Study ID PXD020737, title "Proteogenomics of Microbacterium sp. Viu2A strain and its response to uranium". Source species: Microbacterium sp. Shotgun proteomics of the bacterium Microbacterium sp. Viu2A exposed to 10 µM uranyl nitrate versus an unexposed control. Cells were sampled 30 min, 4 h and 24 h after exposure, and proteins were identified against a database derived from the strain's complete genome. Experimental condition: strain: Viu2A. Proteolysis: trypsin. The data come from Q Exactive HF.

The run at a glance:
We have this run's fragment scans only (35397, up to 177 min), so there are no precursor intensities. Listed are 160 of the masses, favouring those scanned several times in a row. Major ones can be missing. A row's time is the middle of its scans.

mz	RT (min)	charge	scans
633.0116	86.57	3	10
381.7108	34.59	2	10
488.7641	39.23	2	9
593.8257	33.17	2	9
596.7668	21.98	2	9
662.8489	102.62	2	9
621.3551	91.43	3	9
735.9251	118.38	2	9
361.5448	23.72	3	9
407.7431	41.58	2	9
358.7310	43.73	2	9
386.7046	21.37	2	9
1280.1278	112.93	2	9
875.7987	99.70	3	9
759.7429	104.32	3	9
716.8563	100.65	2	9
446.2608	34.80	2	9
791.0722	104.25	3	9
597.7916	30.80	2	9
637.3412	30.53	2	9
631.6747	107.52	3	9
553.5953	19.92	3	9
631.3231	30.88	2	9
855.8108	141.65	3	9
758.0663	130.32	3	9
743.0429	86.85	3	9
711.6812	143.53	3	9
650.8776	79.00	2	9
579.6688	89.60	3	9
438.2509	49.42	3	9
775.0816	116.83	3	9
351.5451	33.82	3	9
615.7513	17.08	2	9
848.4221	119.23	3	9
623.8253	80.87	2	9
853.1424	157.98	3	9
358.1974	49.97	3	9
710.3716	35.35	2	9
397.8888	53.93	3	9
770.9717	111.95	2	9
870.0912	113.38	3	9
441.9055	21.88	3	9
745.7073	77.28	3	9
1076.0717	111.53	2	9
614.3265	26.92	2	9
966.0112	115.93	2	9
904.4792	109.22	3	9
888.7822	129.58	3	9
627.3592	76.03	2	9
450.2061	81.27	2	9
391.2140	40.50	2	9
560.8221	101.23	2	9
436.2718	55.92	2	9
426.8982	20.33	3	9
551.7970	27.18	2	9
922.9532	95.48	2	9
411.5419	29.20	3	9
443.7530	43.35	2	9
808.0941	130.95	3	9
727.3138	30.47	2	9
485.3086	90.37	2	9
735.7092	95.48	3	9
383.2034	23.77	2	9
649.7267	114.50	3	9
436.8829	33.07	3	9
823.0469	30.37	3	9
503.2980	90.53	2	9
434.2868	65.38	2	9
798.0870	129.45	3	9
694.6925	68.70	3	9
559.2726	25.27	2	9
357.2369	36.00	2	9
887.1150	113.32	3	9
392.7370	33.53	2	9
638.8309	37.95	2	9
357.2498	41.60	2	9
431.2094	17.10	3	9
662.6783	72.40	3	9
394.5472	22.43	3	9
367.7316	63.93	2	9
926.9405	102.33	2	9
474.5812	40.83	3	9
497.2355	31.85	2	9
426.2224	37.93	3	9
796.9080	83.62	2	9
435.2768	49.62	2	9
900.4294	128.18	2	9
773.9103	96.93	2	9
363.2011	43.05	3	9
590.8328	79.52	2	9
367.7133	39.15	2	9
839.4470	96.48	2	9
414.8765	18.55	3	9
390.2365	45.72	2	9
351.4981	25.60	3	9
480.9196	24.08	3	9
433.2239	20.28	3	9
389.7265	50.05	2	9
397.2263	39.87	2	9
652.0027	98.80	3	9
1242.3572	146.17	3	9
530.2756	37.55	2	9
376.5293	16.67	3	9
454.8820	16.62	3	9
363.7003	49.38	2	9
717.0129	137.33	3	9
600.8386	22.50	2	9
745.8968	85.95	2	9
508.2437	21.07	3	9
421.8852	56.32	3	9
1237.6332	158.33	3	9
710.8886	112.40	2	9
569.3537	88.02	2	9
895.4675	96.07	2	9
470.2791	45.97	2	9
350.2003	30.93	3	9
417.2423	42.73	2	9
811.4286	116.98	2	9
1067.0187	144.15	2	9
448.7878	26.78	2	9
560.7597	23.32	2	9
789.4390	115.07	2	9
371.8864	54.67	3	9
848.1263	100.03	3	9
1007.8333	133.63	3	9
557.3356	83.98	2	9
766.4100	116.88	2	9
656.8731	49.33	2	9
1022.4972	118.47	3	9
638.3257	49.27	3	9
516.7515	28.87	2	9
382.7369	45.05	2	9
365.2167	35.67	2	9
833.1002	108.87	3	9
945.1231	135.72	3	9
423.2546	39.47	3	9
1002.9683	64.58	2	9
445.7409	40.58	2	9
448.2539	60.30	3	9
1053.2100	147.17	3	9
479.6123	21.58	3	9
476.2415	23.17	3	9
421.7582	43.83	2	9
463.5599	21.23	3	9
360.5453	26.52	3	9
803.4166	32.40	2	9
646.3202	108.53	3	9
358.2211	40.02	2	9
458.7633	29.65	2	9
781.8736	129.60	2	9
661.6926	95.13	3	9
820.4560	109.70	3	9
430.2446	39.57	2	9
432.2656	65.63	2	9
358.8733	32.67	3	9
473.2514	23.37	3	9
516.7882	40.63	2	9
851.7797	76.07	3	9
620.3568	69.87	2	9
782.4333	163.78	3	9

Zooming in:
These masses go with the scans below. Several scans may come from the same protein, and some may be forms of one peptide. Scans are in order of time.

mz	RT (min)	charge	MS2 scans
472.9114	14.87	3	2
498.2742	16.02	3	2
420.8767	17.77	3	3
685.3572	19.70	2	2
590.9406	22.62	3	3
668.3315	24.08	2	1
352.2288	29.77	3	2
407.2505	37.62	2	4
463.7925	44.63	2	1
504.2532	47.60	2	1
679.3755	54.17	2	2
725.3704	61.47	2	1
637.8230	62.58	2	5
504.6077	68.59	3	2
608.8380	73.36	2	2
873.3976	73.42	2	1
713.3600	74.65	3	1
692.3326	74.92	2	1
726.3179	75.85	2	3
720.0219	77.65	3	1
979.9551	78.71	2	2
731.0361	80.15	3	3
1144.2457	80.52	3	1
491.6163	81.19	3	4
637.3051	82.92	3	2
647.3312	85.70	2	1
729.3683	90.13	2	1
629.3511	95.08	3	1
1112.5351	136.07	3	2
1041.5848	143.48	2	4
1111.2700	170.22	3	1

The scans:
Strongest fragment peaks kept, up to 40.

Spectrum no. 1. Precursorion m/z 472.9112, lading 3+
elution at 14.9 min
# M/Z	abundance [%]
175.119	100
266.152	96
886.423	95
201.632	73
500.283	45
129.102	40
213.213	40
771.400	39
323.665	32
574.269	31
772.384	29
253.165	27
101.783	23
Putative IDs: {"LRTEVGDDEARR": "firm"}
From: Phosphoenolpyruvate carboxylase (ppc, A0A4Y4BB56, Microbacterium maritypicum)
Fragment annotation:
  175.119 y1
  266.152 y4 2+
  886.423 b8
  201.632 y3 2+
  500.283 b4
  771.400 b7
  323.665 y5 2+
  574.269 y10 2+
  253.165 b2-NH3

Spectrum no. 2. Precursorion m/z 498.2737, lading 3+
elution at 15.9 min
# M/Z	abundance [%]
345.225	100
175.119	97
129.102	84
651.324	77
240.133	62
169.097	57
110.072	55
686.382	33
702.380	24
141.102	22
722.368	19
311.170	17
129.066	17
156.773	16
Putative IDs: {"KKARPQYADM[Oxidation]LR": "tentative"}
From: Serine recombinase (MLI01_23560, A0A4Y4B6M5, Microbacterium maritypicum), if the peptide is right
Fragment annotation:
  175.119 y1
  129.102 b2 2+

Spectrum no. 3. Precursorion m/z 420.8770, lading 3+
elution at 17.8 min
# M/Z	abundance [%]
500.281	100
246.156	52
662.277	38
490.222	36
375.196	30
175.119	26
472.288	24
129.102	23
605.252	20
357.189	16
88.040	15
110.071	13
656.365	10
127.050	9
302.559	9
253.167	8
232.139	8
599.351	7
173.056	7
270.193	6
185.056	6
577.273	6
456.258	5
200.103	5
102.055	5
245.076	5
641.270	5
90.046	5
Putative IDs: {"LRTEVGDDEAR": "firm"}
From: Phosphoenolpyruvate carboxylase (ppc, A0A4Y4BB56, Microbacterium maritypicum)
Fragment annotation:
  500.281 b4
  246.156 y2
  662.277 y6
  490.222 y4
  375.196 y3
  175.119 y1
  472.288 a4
  605.252 y5
  357.189 y3-H2O
  88.040 imm D
  656.365 b6
  253.167 b2-NH3
  599.351 b5
  173.056 internal GD
  270.193 b2
  102.055 imm E
  245.076 internal DE

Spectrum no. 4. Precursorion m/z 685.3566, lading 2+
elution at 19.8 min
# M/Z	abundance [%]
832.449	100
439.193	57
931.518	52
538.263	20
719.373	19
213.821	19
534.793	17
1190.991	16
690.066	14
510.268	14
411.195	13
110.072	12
Putative IDs: {"TAEHVIESAERK": "good"}
From: Uncharacterized protein (MLI01_28570, A0A4Y4BB27, Microbacterium maritypicum)
Fragment annotation:
  832.449 y7
  439.193 b4
  931.518 y8
  538.263 b5
  719.373 y6
  534.793 y9 2+
  510.268 a5
  411.195 a4
  110.072 imm H

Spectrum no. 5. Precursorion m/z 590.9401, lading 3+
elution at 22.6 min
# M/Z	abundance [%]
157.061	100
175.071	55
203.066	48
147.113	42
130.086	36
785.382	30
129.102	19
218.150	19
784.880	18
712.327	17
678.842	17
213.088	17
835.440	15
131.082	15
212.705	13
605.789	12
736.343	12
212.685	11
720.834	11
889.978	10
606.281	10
Putative IDs: {"SDPDARPC[Carbamidomethyl]PERDLDK": "good"}
From: ABC transporter substrate-binding protein (NMQ05_16545, A0ACD4B5D9, Microbacterium maritypicum)
Fragment annotation:
  175.071 a2
  203.066 b2
  147.113 y1
  130.086 y1-NH3
  785.382 y13 2+ iso1
  129.102 y1-H2O
  784.880 y13 2+
  678.842 y11 2+
  213.088 internal DP
  736.343 y12 2+

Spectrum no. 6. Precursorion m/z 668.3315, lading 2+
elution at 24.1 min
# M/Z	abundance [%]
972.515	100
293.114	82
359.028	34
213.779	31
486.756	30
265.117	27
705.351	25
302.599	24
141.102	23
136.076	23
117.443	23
Putative IDs: {"YEAPAVDETRGK": "good"}
From: Xylose transport system permease protein XylH (MLI01_25330, A0A4Y4B780, Microbacterium maritypicum)
Fragment annotation:
  972.515 y9
  293.114 b2
  486.756 y9 2+
  265.117 a2
  705.351 y6
  136.076 imm Y

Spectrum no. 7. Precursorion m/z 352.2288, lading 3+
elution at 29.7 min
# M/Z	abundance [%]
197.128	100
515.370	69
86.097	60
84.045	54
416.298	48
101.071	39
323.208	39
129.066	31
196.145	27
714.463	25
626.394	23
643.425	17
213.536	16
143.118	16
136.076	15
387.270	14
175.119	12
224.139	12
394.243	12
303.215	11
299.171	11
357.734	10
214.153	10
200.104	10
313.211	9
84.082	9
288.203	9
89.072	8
Putative IDs: {"QIVAQVIRK": "firm"}
From: DNA topoisomerase (ATP-hydrolyzing) (F6W70_08895, A0AAD3X5T5, Microbacterium maritypicum)
Fragment annotation:
  515.370 y4
  86.097 imm L/I
  84.045 imm Q-NH3
  416.298 y3
  101.071 a1
  323.208 b3-H2O
  714.463 y6
  626.394 y5-NH3
  643.425 y5
  224.139 b2-H2O
  394.243 b4-H2O
  303.215 y2
  299.171 internal VAQ
  357.734 y6 2+
  214.153 a2
  200.104 internal AQ
  84.082 imm K-NH3

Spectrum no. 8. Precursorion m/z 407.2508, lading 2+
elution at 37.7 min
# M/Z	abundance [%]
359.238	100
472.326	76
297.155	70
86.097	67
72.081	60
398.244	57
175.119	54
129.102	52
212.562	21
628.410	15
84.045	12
Putative IDs: {"QGGVIAIR": "good"}
From: DNA gyrase subunit A (gyrA, A0ACD4B600, Microbacterium maritypicum)
Fragment annotation:
  359.238 y3
  472.326 y4
  86.097 imm L/I
  72.081 imm V
  398.244 prec-H2O 2+
  175.119 y1
  628.410 y6
  84.045 imm Q-NH3

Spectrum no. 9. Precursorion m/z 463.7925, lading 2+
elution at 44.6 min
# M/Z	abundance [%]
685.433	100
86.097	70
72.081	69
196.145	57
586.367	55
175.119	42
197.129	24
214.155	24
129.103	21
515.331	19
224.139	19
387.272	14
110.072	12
Compared with scan 7, the neutral mass is about 128.09 Da lighter. Shifted by that mass: that scan's y2 to 175.119 (y1 here), y4 to 387.272 (y3 here), y5 to 515.331 (y4 here), y6 to 586.367 (y5 here).
Putative IDs: {"QIVAQVIR": "firm"}
From: DNA topoisomerase (ATP-hydrolyzing) (F6W70_08895, A0AAD3X5T5, Microbacterium maritypicum)
Fragment annotation:
  685.433 y6
  86.097 imm L/I
  72.081 imm V
  586.367 y5
  175.119 y1
  214.155 a2
  515.331 y4
  224.139 b2-H2O
  387.272 y3

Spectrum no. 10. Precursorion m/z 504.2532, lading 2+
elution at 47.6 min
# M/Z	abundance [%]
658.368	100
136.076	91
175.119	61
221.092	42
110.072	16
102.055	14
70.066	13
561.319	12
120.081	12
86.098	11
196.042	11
Putative IDs: {"YGEPAIAMR": "firm"}
From: Phosphoenolpyruvate carboxylase (ppc, A0A4Y4BB56, Microbacterium maritypicum)
Fragment annotation:
  658.368 y6
  136.076 imm Y
  175.119 y1
  221.092 b2
  102.055 imm E
  70.066 imm P
  561.319 y5
  86.098 imm L/I

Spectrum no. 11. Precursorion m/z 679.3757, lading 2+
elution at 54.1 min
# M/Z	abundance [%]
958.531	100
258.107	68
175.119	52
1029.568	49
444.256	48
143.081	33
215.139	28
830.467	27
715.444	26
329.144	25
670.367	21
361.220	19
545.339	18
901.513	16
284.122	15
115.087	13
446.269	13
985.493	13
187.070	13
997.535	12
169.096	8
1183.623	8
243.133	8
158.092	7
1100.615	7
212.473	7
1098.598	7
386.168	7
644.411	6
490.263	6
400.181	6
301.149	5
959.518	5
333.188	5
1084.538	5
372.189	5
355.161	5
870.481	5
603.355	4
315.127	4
Putative IDs: {"ELLDQRIESVR": "firm"}
From: Uncharacterized protein (MLI01_28570, A0A4Y4BB27, Microbacterium maritypicum)
Fragment annotation:
  175.119 y1
  444.256 y7 2+
  215.139 a2
  670.367 prec-H2O 2+
  361.220 y3
  985.493 y8-NH3
  997.535 b8
  1183.623 b10
  243.133 b2
  158.092 y1-NH3
  1098.598 y9-NH3
  490.263 y4
  870.481 y7-NH3
  603.355 y5
Likely interfering peptide: AADAAGADAVVLTGR/2 at m/z 679.36, with b2 143.081, b3 258.107, b4 329.144, y3 333.188, b5 400.181, y5 545.339, y6 644.411, y7 715.444, y9 901.513, y10 958.531, y11 1029.568

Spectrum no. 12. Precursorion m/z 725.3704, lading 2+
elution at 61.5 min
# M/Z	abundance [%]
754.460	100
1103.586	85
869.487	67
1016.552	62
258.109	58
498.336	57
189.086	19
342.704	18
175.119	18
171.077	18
Putative IDs: {"TSSASFDGAQPILR": "firm"}
From: glycerophosphodiester phosphodiesterase (MLI01_24040, A0A4Y4B9N0, Microbacterium maritypicum)
Fragment annotation:
  754.460 y7
  1103.586 y10
  869.487 y8
  1016.552 y9
  258.109 b3-H2O
  498.336 y4
  189.086 b2
  175.119 y1
  171.077 b2-H2O

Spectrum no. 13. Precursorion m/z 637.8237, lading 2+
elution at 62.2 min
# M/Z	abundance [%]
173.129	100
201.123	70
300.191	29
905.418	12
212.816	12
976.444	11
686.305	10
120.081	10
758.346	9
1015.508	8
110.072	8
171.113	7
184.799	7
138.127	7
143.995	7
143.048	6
Putative IDs: {"SIVAFAAASHTEA": "good"}
From: Probable cytosol aminopeptidase (pepA, A0AAJ5VE59, Microbacterium maritypicum)
Fragment annotation:
  173.129 a2
  201.123 b2
  300.191 b3
  686.305 y7
  120.081 imm F
  110.072 imm H
  171.113 internal VA

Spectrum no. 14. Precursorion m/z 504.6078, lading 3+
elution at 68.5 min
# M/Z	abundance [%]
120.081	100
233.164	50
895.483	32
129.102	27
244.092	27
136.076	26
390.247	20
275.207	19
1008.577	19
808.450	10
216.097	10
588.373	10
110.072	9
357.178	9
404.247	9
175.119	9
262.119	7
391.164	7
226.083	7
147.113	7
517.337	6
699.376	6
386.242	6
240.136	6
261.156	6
Putative IDs: {"LFNELSGYAIEKK": "firm"}
From: Polyphosphate kinase (ppk, A0AAJ5V9S4, Microbacterium maritypicum)
Fragment annotation:
  120.081 imm F
  233.164 a2
  895.483 y8
  129.102 y1-H2O
  244.092 internal NE
  136.076 imm Y
  275.207 y2
  1008.577 y9
  808.450 y7
  216.097 internal NE-CO
  588.373 y5
  357.178 internal NEL
  404.247 y3
  262.119 internal FN
  226.083 internal NE-H2O
  147.113 y1
  517.337 y4
  386.242 y3-H2O
  261.156 b2

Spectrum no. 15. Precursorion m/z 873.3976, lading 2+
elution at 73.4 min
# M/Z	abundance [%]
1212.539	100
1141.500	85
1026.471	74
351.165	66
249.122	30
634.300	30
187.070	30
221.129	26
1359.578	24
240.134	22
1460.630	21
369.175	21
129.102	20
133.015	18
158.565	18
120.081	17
Putative IDs: {"EGVTFADGSTFGSEDVK": "good"}
From: ABC transporter substrate-binding protein (NMQ05_16545, A0ACD4B5D9, Microbacterium maritypicum)
Fragment annotation:
  1212.539 y12
  1141.500 y11
  1026.471 y10
  249.122 internal TF
  634.300 y6
  187.070 b2
  221.129 internal TF-CO
  1460.630 y14
  369.175 b4-H2O
  129.102 y1-H2O
  120.081 imm F

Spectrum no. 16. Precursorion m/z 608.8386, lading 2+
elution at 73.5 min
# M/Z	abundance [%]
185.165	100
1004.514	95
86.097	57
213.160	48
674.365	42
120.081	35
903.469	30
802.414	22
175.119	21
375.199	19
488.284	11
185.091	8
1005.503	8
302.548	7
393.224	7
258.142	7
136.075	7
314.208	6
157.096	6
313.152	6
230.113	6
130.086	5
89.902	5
Putative IDs: {"LVTTQWLAER": "firm"}
From: Sulfurtransferase (F6W70_08780, A0A4Y4B5P2, Microbacterium maritypicum)
Fragment annotation:
  185.165 a2
  1004.514 y8
  86.097 imm L/I
  213.160 b2
  674.365 y5
  903.469 y7
  802.414 y6
  175.119 y1
  375.199 y3
  488.284 y4
  314.208 b3
  230.113 internal TQ

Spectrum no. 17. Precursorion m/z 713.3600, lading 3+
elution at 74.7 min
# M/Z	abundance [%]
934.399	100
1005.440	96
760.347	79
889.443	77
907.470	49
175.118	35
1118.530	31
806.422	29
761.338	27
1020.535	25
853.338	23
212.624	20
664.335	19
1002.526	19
Putative IDs: {"HIDQVAAATLLASSPTEEER": "good"}
From: Phosphoenolpyruvate carboxylase (ppc, A0A4Y4BB56, Microbacterium maritypicum)
Fragment annotation:
  934.399 y8
  1005.440 y9
  760.347 y6
  889.443 b9-H2O
  907.470 b9
  175.118 y1
  1118.530 y10
  806.422 b8
  1020.535 b10
  664.335 b6
  1002.526 b10-H2O

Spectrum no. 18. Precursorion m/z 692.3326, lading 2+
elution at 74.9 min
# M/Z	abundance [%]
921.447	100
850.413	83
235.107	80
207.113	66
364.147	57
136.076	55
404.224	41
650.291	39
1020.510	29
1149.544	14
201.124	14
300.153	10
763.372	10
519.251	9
Putative IDs: {"YAEVASIMDAASR": "firm"}
From: Phosphoenolpyruvate carboxylase (ppc, A0A4Y4BB56, Microbacterium maritypicum)
Fragment annotation:
  921.447 y9
  850.413 y8
  235.107 b2
  207.113 a2
  364.147 b3
  136.076 imm Y
  404.224 y4
  650.291 y6
  1020.510 y10
  1149.544 y11
  201.124 internal SI
  300.153 internal AEV
  763.372 y7
  519.251 y5

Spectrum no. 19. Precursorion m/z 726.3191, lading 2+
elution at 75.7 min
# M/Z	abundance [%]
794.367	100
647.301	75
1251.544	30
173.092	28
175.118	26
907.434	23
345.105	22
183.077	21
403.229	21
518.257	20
Putative IDs: {"EAGGDDLFEDVER": "firm"}
From: Phosphoenolpyruvate carboxylase (ppc, A0A4Y4BB56, Microbacterium maritypicum)
Fragment annotation:
  794.367 y6
  647.301 y5
  1251.544 y11
  173.092 a2
  175.118 y1
  345.105 internal GGDD
  183.077 b2-H2O
  403.229 y3
  518.257 y4

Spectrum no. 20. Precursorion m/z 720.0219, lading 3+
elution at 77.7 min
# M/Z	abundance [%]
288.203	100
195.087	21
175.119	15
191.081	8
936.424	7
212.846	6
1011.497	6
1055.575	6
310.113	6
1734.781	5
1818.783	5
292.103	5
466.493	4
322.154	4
Putative IDs: {"HGDSTQAYSRPEELLADLR": "good"}
From: Phosphoenolpyruvate carboxylase (ppc, A0A4Y4BB56, Microbacterium maritypicum)
Fragment annotation:
  288.203 y2
  195.087 b2
  175.119 y1
  1055.575 y9
  310.113 b3
  292.103 b3-H2O

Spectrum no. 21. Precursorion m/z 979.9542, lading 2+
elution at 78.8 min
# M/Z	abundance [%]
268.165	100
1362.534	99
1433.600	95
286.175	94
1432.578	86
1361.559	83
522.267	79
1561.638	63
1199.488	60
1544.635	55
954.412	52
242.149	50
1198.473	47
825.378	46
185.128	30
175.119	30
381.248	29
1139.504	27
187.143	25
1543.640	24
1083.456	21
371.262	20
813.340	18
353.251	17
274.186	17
Putative IDs: {"LATIQAYDEETSDAFER": "firm"}
From: Phosphoenolpyruvate carboxylase (ppc, A0A4Y4BB56, Microbacterium maritypicum)
Fragment annotation:
  268.165 b3-H2O
  286.175 b3
  1432.578 y12
  1361.559 y11
  522.267 y4
  954.412 y8
  242.149 internal IQ
  1198.473 y10
  825.378 y7
  185.128 b2
  175.119 y1
  381.248 b4-H2O
  1543.640 y13-NH3
  1083.456 y9

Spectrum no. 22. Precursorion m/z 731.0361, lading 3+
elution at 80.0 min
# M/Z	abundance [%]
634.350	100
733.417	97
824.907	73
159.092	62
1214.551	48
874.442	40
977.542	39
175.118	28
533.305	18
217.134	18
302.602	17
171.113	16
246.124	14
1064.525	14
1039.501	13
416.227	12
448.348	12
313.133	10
Putative IDs: {"IGSWVGGDRDGNPFVTASVTR": "good"}
From: Phosphoenolpyruvate carboxylase (ppc, A0A4Y4BB56, Microbacterium maritypicum)
Fragment annotation:
  634.350 y6
  733.417 y7
  824.907 y16 2+
  159.092 imm W
  1214.551 b12
  874.442 y17 2+
  977.542 y9
  175.118 y1
  533.305 y5
  171.113 b2
  1039.501 y20 2+

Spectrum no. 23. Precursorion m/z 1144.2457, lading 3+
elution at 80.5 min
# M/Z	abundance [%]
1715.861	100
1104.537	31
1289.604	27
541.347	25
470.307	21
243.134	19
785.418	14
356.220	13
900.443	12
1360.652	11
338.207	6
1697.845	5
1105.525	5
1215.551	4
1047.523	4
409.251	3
Putative IDs: unassigned

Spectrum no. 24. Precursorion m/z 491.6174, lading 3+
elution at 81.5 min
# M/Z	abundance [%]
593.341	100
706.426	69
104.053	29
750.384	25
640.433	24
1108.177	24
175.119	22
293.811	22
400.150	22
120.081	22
Putative IDs: {"QQGRPSIIGFLTR": "good"}
From: Xylose transport system permease protein XylH (MLI01_25330, A0A4Y4B780, Microbacterium maritypicum)
Fragment annotation:
  593.341 y5
  706.426 y6
  750.384 b7-NH3
  175.119 y1
  120.081 imm F

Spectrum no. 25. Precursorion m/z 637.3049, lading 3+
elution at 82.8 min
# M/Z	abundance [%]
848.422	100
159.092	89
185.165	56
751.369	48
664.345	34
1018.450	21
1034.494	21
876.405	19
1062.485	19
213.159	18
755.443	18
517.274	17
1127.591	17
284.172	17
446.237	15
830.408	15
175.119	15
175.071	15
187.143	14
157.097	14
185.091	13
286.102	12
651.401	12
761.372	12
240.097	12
Putative IDs: {"DSTSLRDTWPSFAEAAR": "good"}
From: Glutamyl-tRNA(Gln) amidotransferase subunit A (gatA, A0AAD3X4W2, Microbacterium maritypicum)
Fragment annotation:
  848.422 y8
  159.092 imm W
  751.369 y7
  664.345 y6
  1034.494 y9
  876.405 b8
  1062.485 b9
  517.274 y5
  446.237 y4
  830.408 y8-H2O
  175.119 y1
  175.071 a2
  157.097 internal PS-CO
  185.091 internal PS
  286.102 b3-H2O

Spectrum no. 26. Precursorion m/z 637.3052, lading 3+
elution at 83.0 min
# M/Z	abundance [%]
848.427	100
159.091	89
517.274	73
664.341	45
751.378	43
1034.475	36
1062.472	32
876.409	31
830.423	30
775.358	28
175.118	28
The same precursor as scan 25 and at about the same time. Shared peaks include that scan's b8, b9, y1, y5, y6, y7 and y8.
Putative IDs: {"DSTSLRDTWPSFAEAAR": "good"}
From: Glutamyl-tRNA(Gln) amidotransferase subunit A (gatA, A0AAD3X4W2, Microbacterium maritypicum)
Fragment annotation:
  848.427 y8
  159.091 imm W
  517.274 y5
  664.341 y6
  751.378 y7
  1062.472 b9
  876.409 b8
  830.423 y8-H2O
  775.358 b7
  175.118 y1

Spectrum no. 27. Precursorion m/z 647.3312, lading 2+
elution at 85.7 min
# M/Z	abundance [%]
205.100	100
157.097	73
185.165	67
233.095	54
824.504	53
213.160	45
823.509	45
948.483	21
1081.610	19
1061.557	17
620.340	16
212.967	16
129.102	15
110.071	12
Putative IDs: {"TMIDNVAMSLAK": "good"}
From: Phosphoenolpyruvate carboxylase (ppc, A0A4Y4BB56, Microbacterium maritypicum)
Fragment annotation:
  205.100 a2
  233.095 b2
  948.483 y9
  1061.557 y10
  620.340 y6
  129.102 y1-H2O

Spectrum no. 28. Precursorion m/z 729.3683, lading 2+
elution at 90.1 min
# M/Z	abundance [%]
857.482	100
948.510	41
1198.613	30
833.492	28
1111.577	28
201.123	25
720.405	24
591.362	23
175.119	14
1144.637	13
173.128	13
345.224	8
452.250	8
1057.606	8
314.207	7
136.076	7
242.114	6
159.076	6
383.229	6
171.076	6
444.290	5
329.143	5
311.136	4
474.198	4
Putative IDs: {"GTTSYDLEFVGIR": "firm"}
From: 6-phosphofructokinase (NMQ05_10515, A0ACD4B289, Microbacterium maritypicum)
Fragment annotation:
  948.510 y8
  1198.613 y10
  833.492 y7
  1111.577 y9
  720.405 y6
  591.362 y5
  175.119 y1
  345.224 y3
  136.076 imm Y
  242.114 b3-H2O
  159.076 b2
  444.290 y4
  329.143 b4-H2O
Likely interfering peptide: SLLSSIPGAAVTSVR/2 at m/z 729.42, with b2 201.123, b3 314.207, y9 857.482, y11 1057.606, y12 1144.637

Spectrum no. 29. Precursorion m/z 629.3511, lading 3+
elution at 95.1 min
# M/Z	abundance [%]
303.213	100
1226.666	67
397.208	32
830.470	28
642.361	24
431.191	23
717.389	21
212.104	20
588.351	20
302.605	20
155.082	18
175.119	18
Putative IDs: {"QTAFLVPGLEIEVADKR": "good"}
From: DNA topoisomerase (ATP-hydrolyzing) (F6W70_08895, A0AAD3X5T5, Microbacterium maritypicum)
Fragment annotation:
  303.213 y2
  1226.666 y11
  397.208 internal PGLE
  830.470 y7
  642.361 b6-H2O
  431.191 b4-NH3
  717.389 y6
  212.104 b2-H2O
  588.351 y5
  155.082 internal PG
  175.119 y1

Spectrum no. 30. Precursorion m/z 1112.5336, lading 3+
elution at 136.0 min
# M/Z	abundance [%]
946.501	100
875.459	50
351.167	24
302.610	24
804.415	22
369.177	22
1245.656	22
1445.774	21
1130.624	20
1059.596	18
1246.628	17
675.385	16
Putative IDs: {"EGVTFADGSTFGSEDVKYSLDAIAAEATAAVSR": "good"}
From: ABC transporter substrate-binding protein (NMQ05_16545, A0ACD4B5D9, Microbacterium maritypicum)
Fragment annotation:
  946.501 y10
  875.459 y9
  369.177 b4-H2O
  1245.656 y13
  1445.774 y15
  1130.624 y12
  1059.596 y11
  675.385 y7

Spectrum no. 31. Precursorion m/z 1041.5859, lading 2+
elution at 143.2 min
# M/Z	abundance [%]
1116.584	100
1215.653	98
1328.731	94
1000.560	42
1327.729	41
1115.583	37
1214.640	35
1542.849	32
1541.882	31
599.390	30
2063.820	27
Putative IDs: {"VGAALETLLVDSWGAPLLTR": "good"}
From: Glutamyl-tRNA(Gln) amidotransferase subunit A (gatA, A0AAD3X4W2, Microbacterium maritypicum)
Fragment annotation:
  1000.560 y9
  1327.729 y12
  1115.583 y10
  1214.640 y11
  1541.882 y14
  599.390 y5

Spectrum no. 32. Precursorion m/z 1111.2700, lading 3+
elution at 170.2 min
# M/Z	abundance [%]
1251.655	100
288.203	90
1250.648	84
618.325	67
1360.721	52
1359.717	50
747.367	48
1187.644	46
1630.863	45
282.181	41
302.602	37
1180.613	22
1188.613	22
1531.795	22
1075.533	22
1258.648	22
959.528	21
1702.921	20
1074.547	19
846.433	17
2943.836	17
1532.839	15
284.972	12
Putative IDs: {"SRPYLFSNTLAPAIVAGTLTALDLVEGSADLR": "good"}
From: 2-amino-3-ketobutyrate coenzyme A ligase (kbl, A0AAD3X5W5, Microbacterium maritypicum)
Fragment annotation:
  1251.655 b11 iso1
  288.203 y2
  1250.648 b11
  618.325 y6
  1360.721 y13 iso1
  1359.717 y13
  747.367 y7
  1187.644 y11
  1630.863 b15
  282.181 internal LAP
  1258.648 y12
  959.528 y9
  1074.547 y10
  846.433 y8

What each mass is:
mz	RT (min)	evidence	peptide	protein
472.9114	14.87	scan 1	LRTEVGDDEARR	ppc
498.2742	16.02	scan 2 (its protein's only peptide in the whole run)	KKARPQYADM[Oxidation]LR (uncertain)	Serine recombinase (A0A4Y4B6M5), if the peptide is right (rests on one peptide)
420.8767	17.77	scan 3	LRTEVGDDEAR	ppc
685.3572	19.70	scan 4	TAEHVIESAERK	Uncharacterized protein (A0A4Y4BB27)
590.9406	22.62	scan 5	SDPDARPC[Carbamidomethyl]PERDLDK	ABC transporter substrate-binding protein (A0ACD4B5D9)
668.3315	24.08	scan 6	YEAPAVDETRGK	Xylose transport system permease protein XylH (A0A4Y4B780)
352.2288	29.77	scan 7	QIVAQVIRK	DNA topoisomerase (ATP-hydrolyzing) (A0AAD3X5T5)
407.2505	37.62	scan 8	QGGVIAIR	gyrA
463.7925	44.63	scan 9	QIVAQVIR	DNA topoisomerase (ATP-hydrolyzing) (A0AAD3X5T5)
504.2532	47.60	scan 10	YGEPAIAMR	ppc
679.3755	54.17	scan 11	ELLDQRIESVR	Uncharacterized protein (A0A4Y4BB27)
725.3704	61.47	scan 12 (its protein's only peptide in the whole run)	TSSASFDGAQPILR	glycerophosphodiester phosphodiesterase (A0A4Y4B9N0) (rests on one peptide)
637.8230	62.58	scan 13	SIVAFAAASHTEA	pepA
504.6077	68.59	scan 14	LFNELSGYAIEKK	ppk
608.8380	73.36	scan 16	LVTTQWLAER	Sulfurtransferase (A0A4Y4B5P2)
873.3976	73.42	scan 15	EGVTFADGSTFGSEDVK	ABC transporter substrate-binding protein (A0ACD4B5D9)
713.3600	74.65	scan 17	HIDQVAAATLLASSPTEEER	ppc
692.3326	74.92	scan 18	YAEVASIMDAASR	ppc
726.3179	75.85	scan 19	EAGGDDLFEDVER	ppc
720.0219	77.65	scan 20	HGDSTQAYSRPEELLADLR	ppc
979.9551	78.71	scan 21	LATIQAYDEETSDAFER	ppc
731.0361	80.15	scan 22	IGSWVGGDRDGNPFVTASVTR	ppc
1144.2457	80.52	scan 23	unassigned	-
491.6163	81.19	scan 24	QQGRPSIIGFLTR	Xylose transport system permease protein XylH (A0A4Y4B780)
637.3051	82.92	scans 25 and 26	DSTSLRDTWPSFAEAAR	gatA
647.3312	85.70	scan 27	TMIDNVAMSLAK	ppc
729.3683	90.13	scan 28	GTTSYDLEFVGIR	6-phosphofructokinase (A0ACD4B289)
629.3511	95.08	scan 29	QTAFLVPGLEIEVADKR	DNA topoisomerase (ATP-hydrolyzing) (A0AAD3X5T5)
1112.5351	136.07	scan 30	EGVTFADGSTFGSEDVKYSLDAIAAEATAAVSR	ABC transporter substrate-binding protein (A0ACD4B5D9)
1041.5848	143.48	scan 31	VGAALETLLVDSWGAPLLTR	gatA
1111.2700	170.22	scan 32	SRPYLFSNTLAPAIVAGTLTALDLVEGSADLR	kbl

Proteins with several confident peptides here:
- Scans 1, 3, 10, 17, 18, 19, 20, 21, 22 and 27: 10 peptides of Phosphoenolpyruvate carboxylase (ppc, A0A4Y4BB56, Microbacterium maritypicum). These scans cover residues 49-61, 64-80, 142-153, 275-295, 376-394, 635-663, 671-683 and 777-788 of its 897 residues.
- Scans 4 and 11: 2 peptides of Uncharacterized protein (MLI01_28570, A0A4Y4BB27, Microbacterium maritypicum). These scans cover residues 2-13 and 16-26 of its 95 residues.
- Scans 5, 15 and 30: 3 peptides of ABC transporter substrate-binding protein (NMQ05_16545, A0ACD4B5D9, Microbacterium maritypicum). These scans cover residues 108-140 and 329-343 of its 515 residues.
- Scans 6 and 24: 2 peptides of Xylose transport system permease protein XylH (MLI01_25330, A0A4Y4B780, Microbacterium maritypicum). These scans cover residues 408-420 and 445-456 of its 456 residues.
- Scans 7, 9 and 29: 3 peptides of DNA topoisomerase (ATP-hydrolyzing) (F6W70_08895, A0AAD3X5T5, Microbacterium maritypicum). These scans cover residues 215-231 and 405-413 of its 707 residues.
- Scans 25, 26 and 31: 2 peptides of Glutamyl-tRNA(Gln) amidotransferase subunit A (gatA, A0AAD3X4W2, Microbacterium maritypicum). These scans cover residues 237-253 and 477-496 of its 505 residues.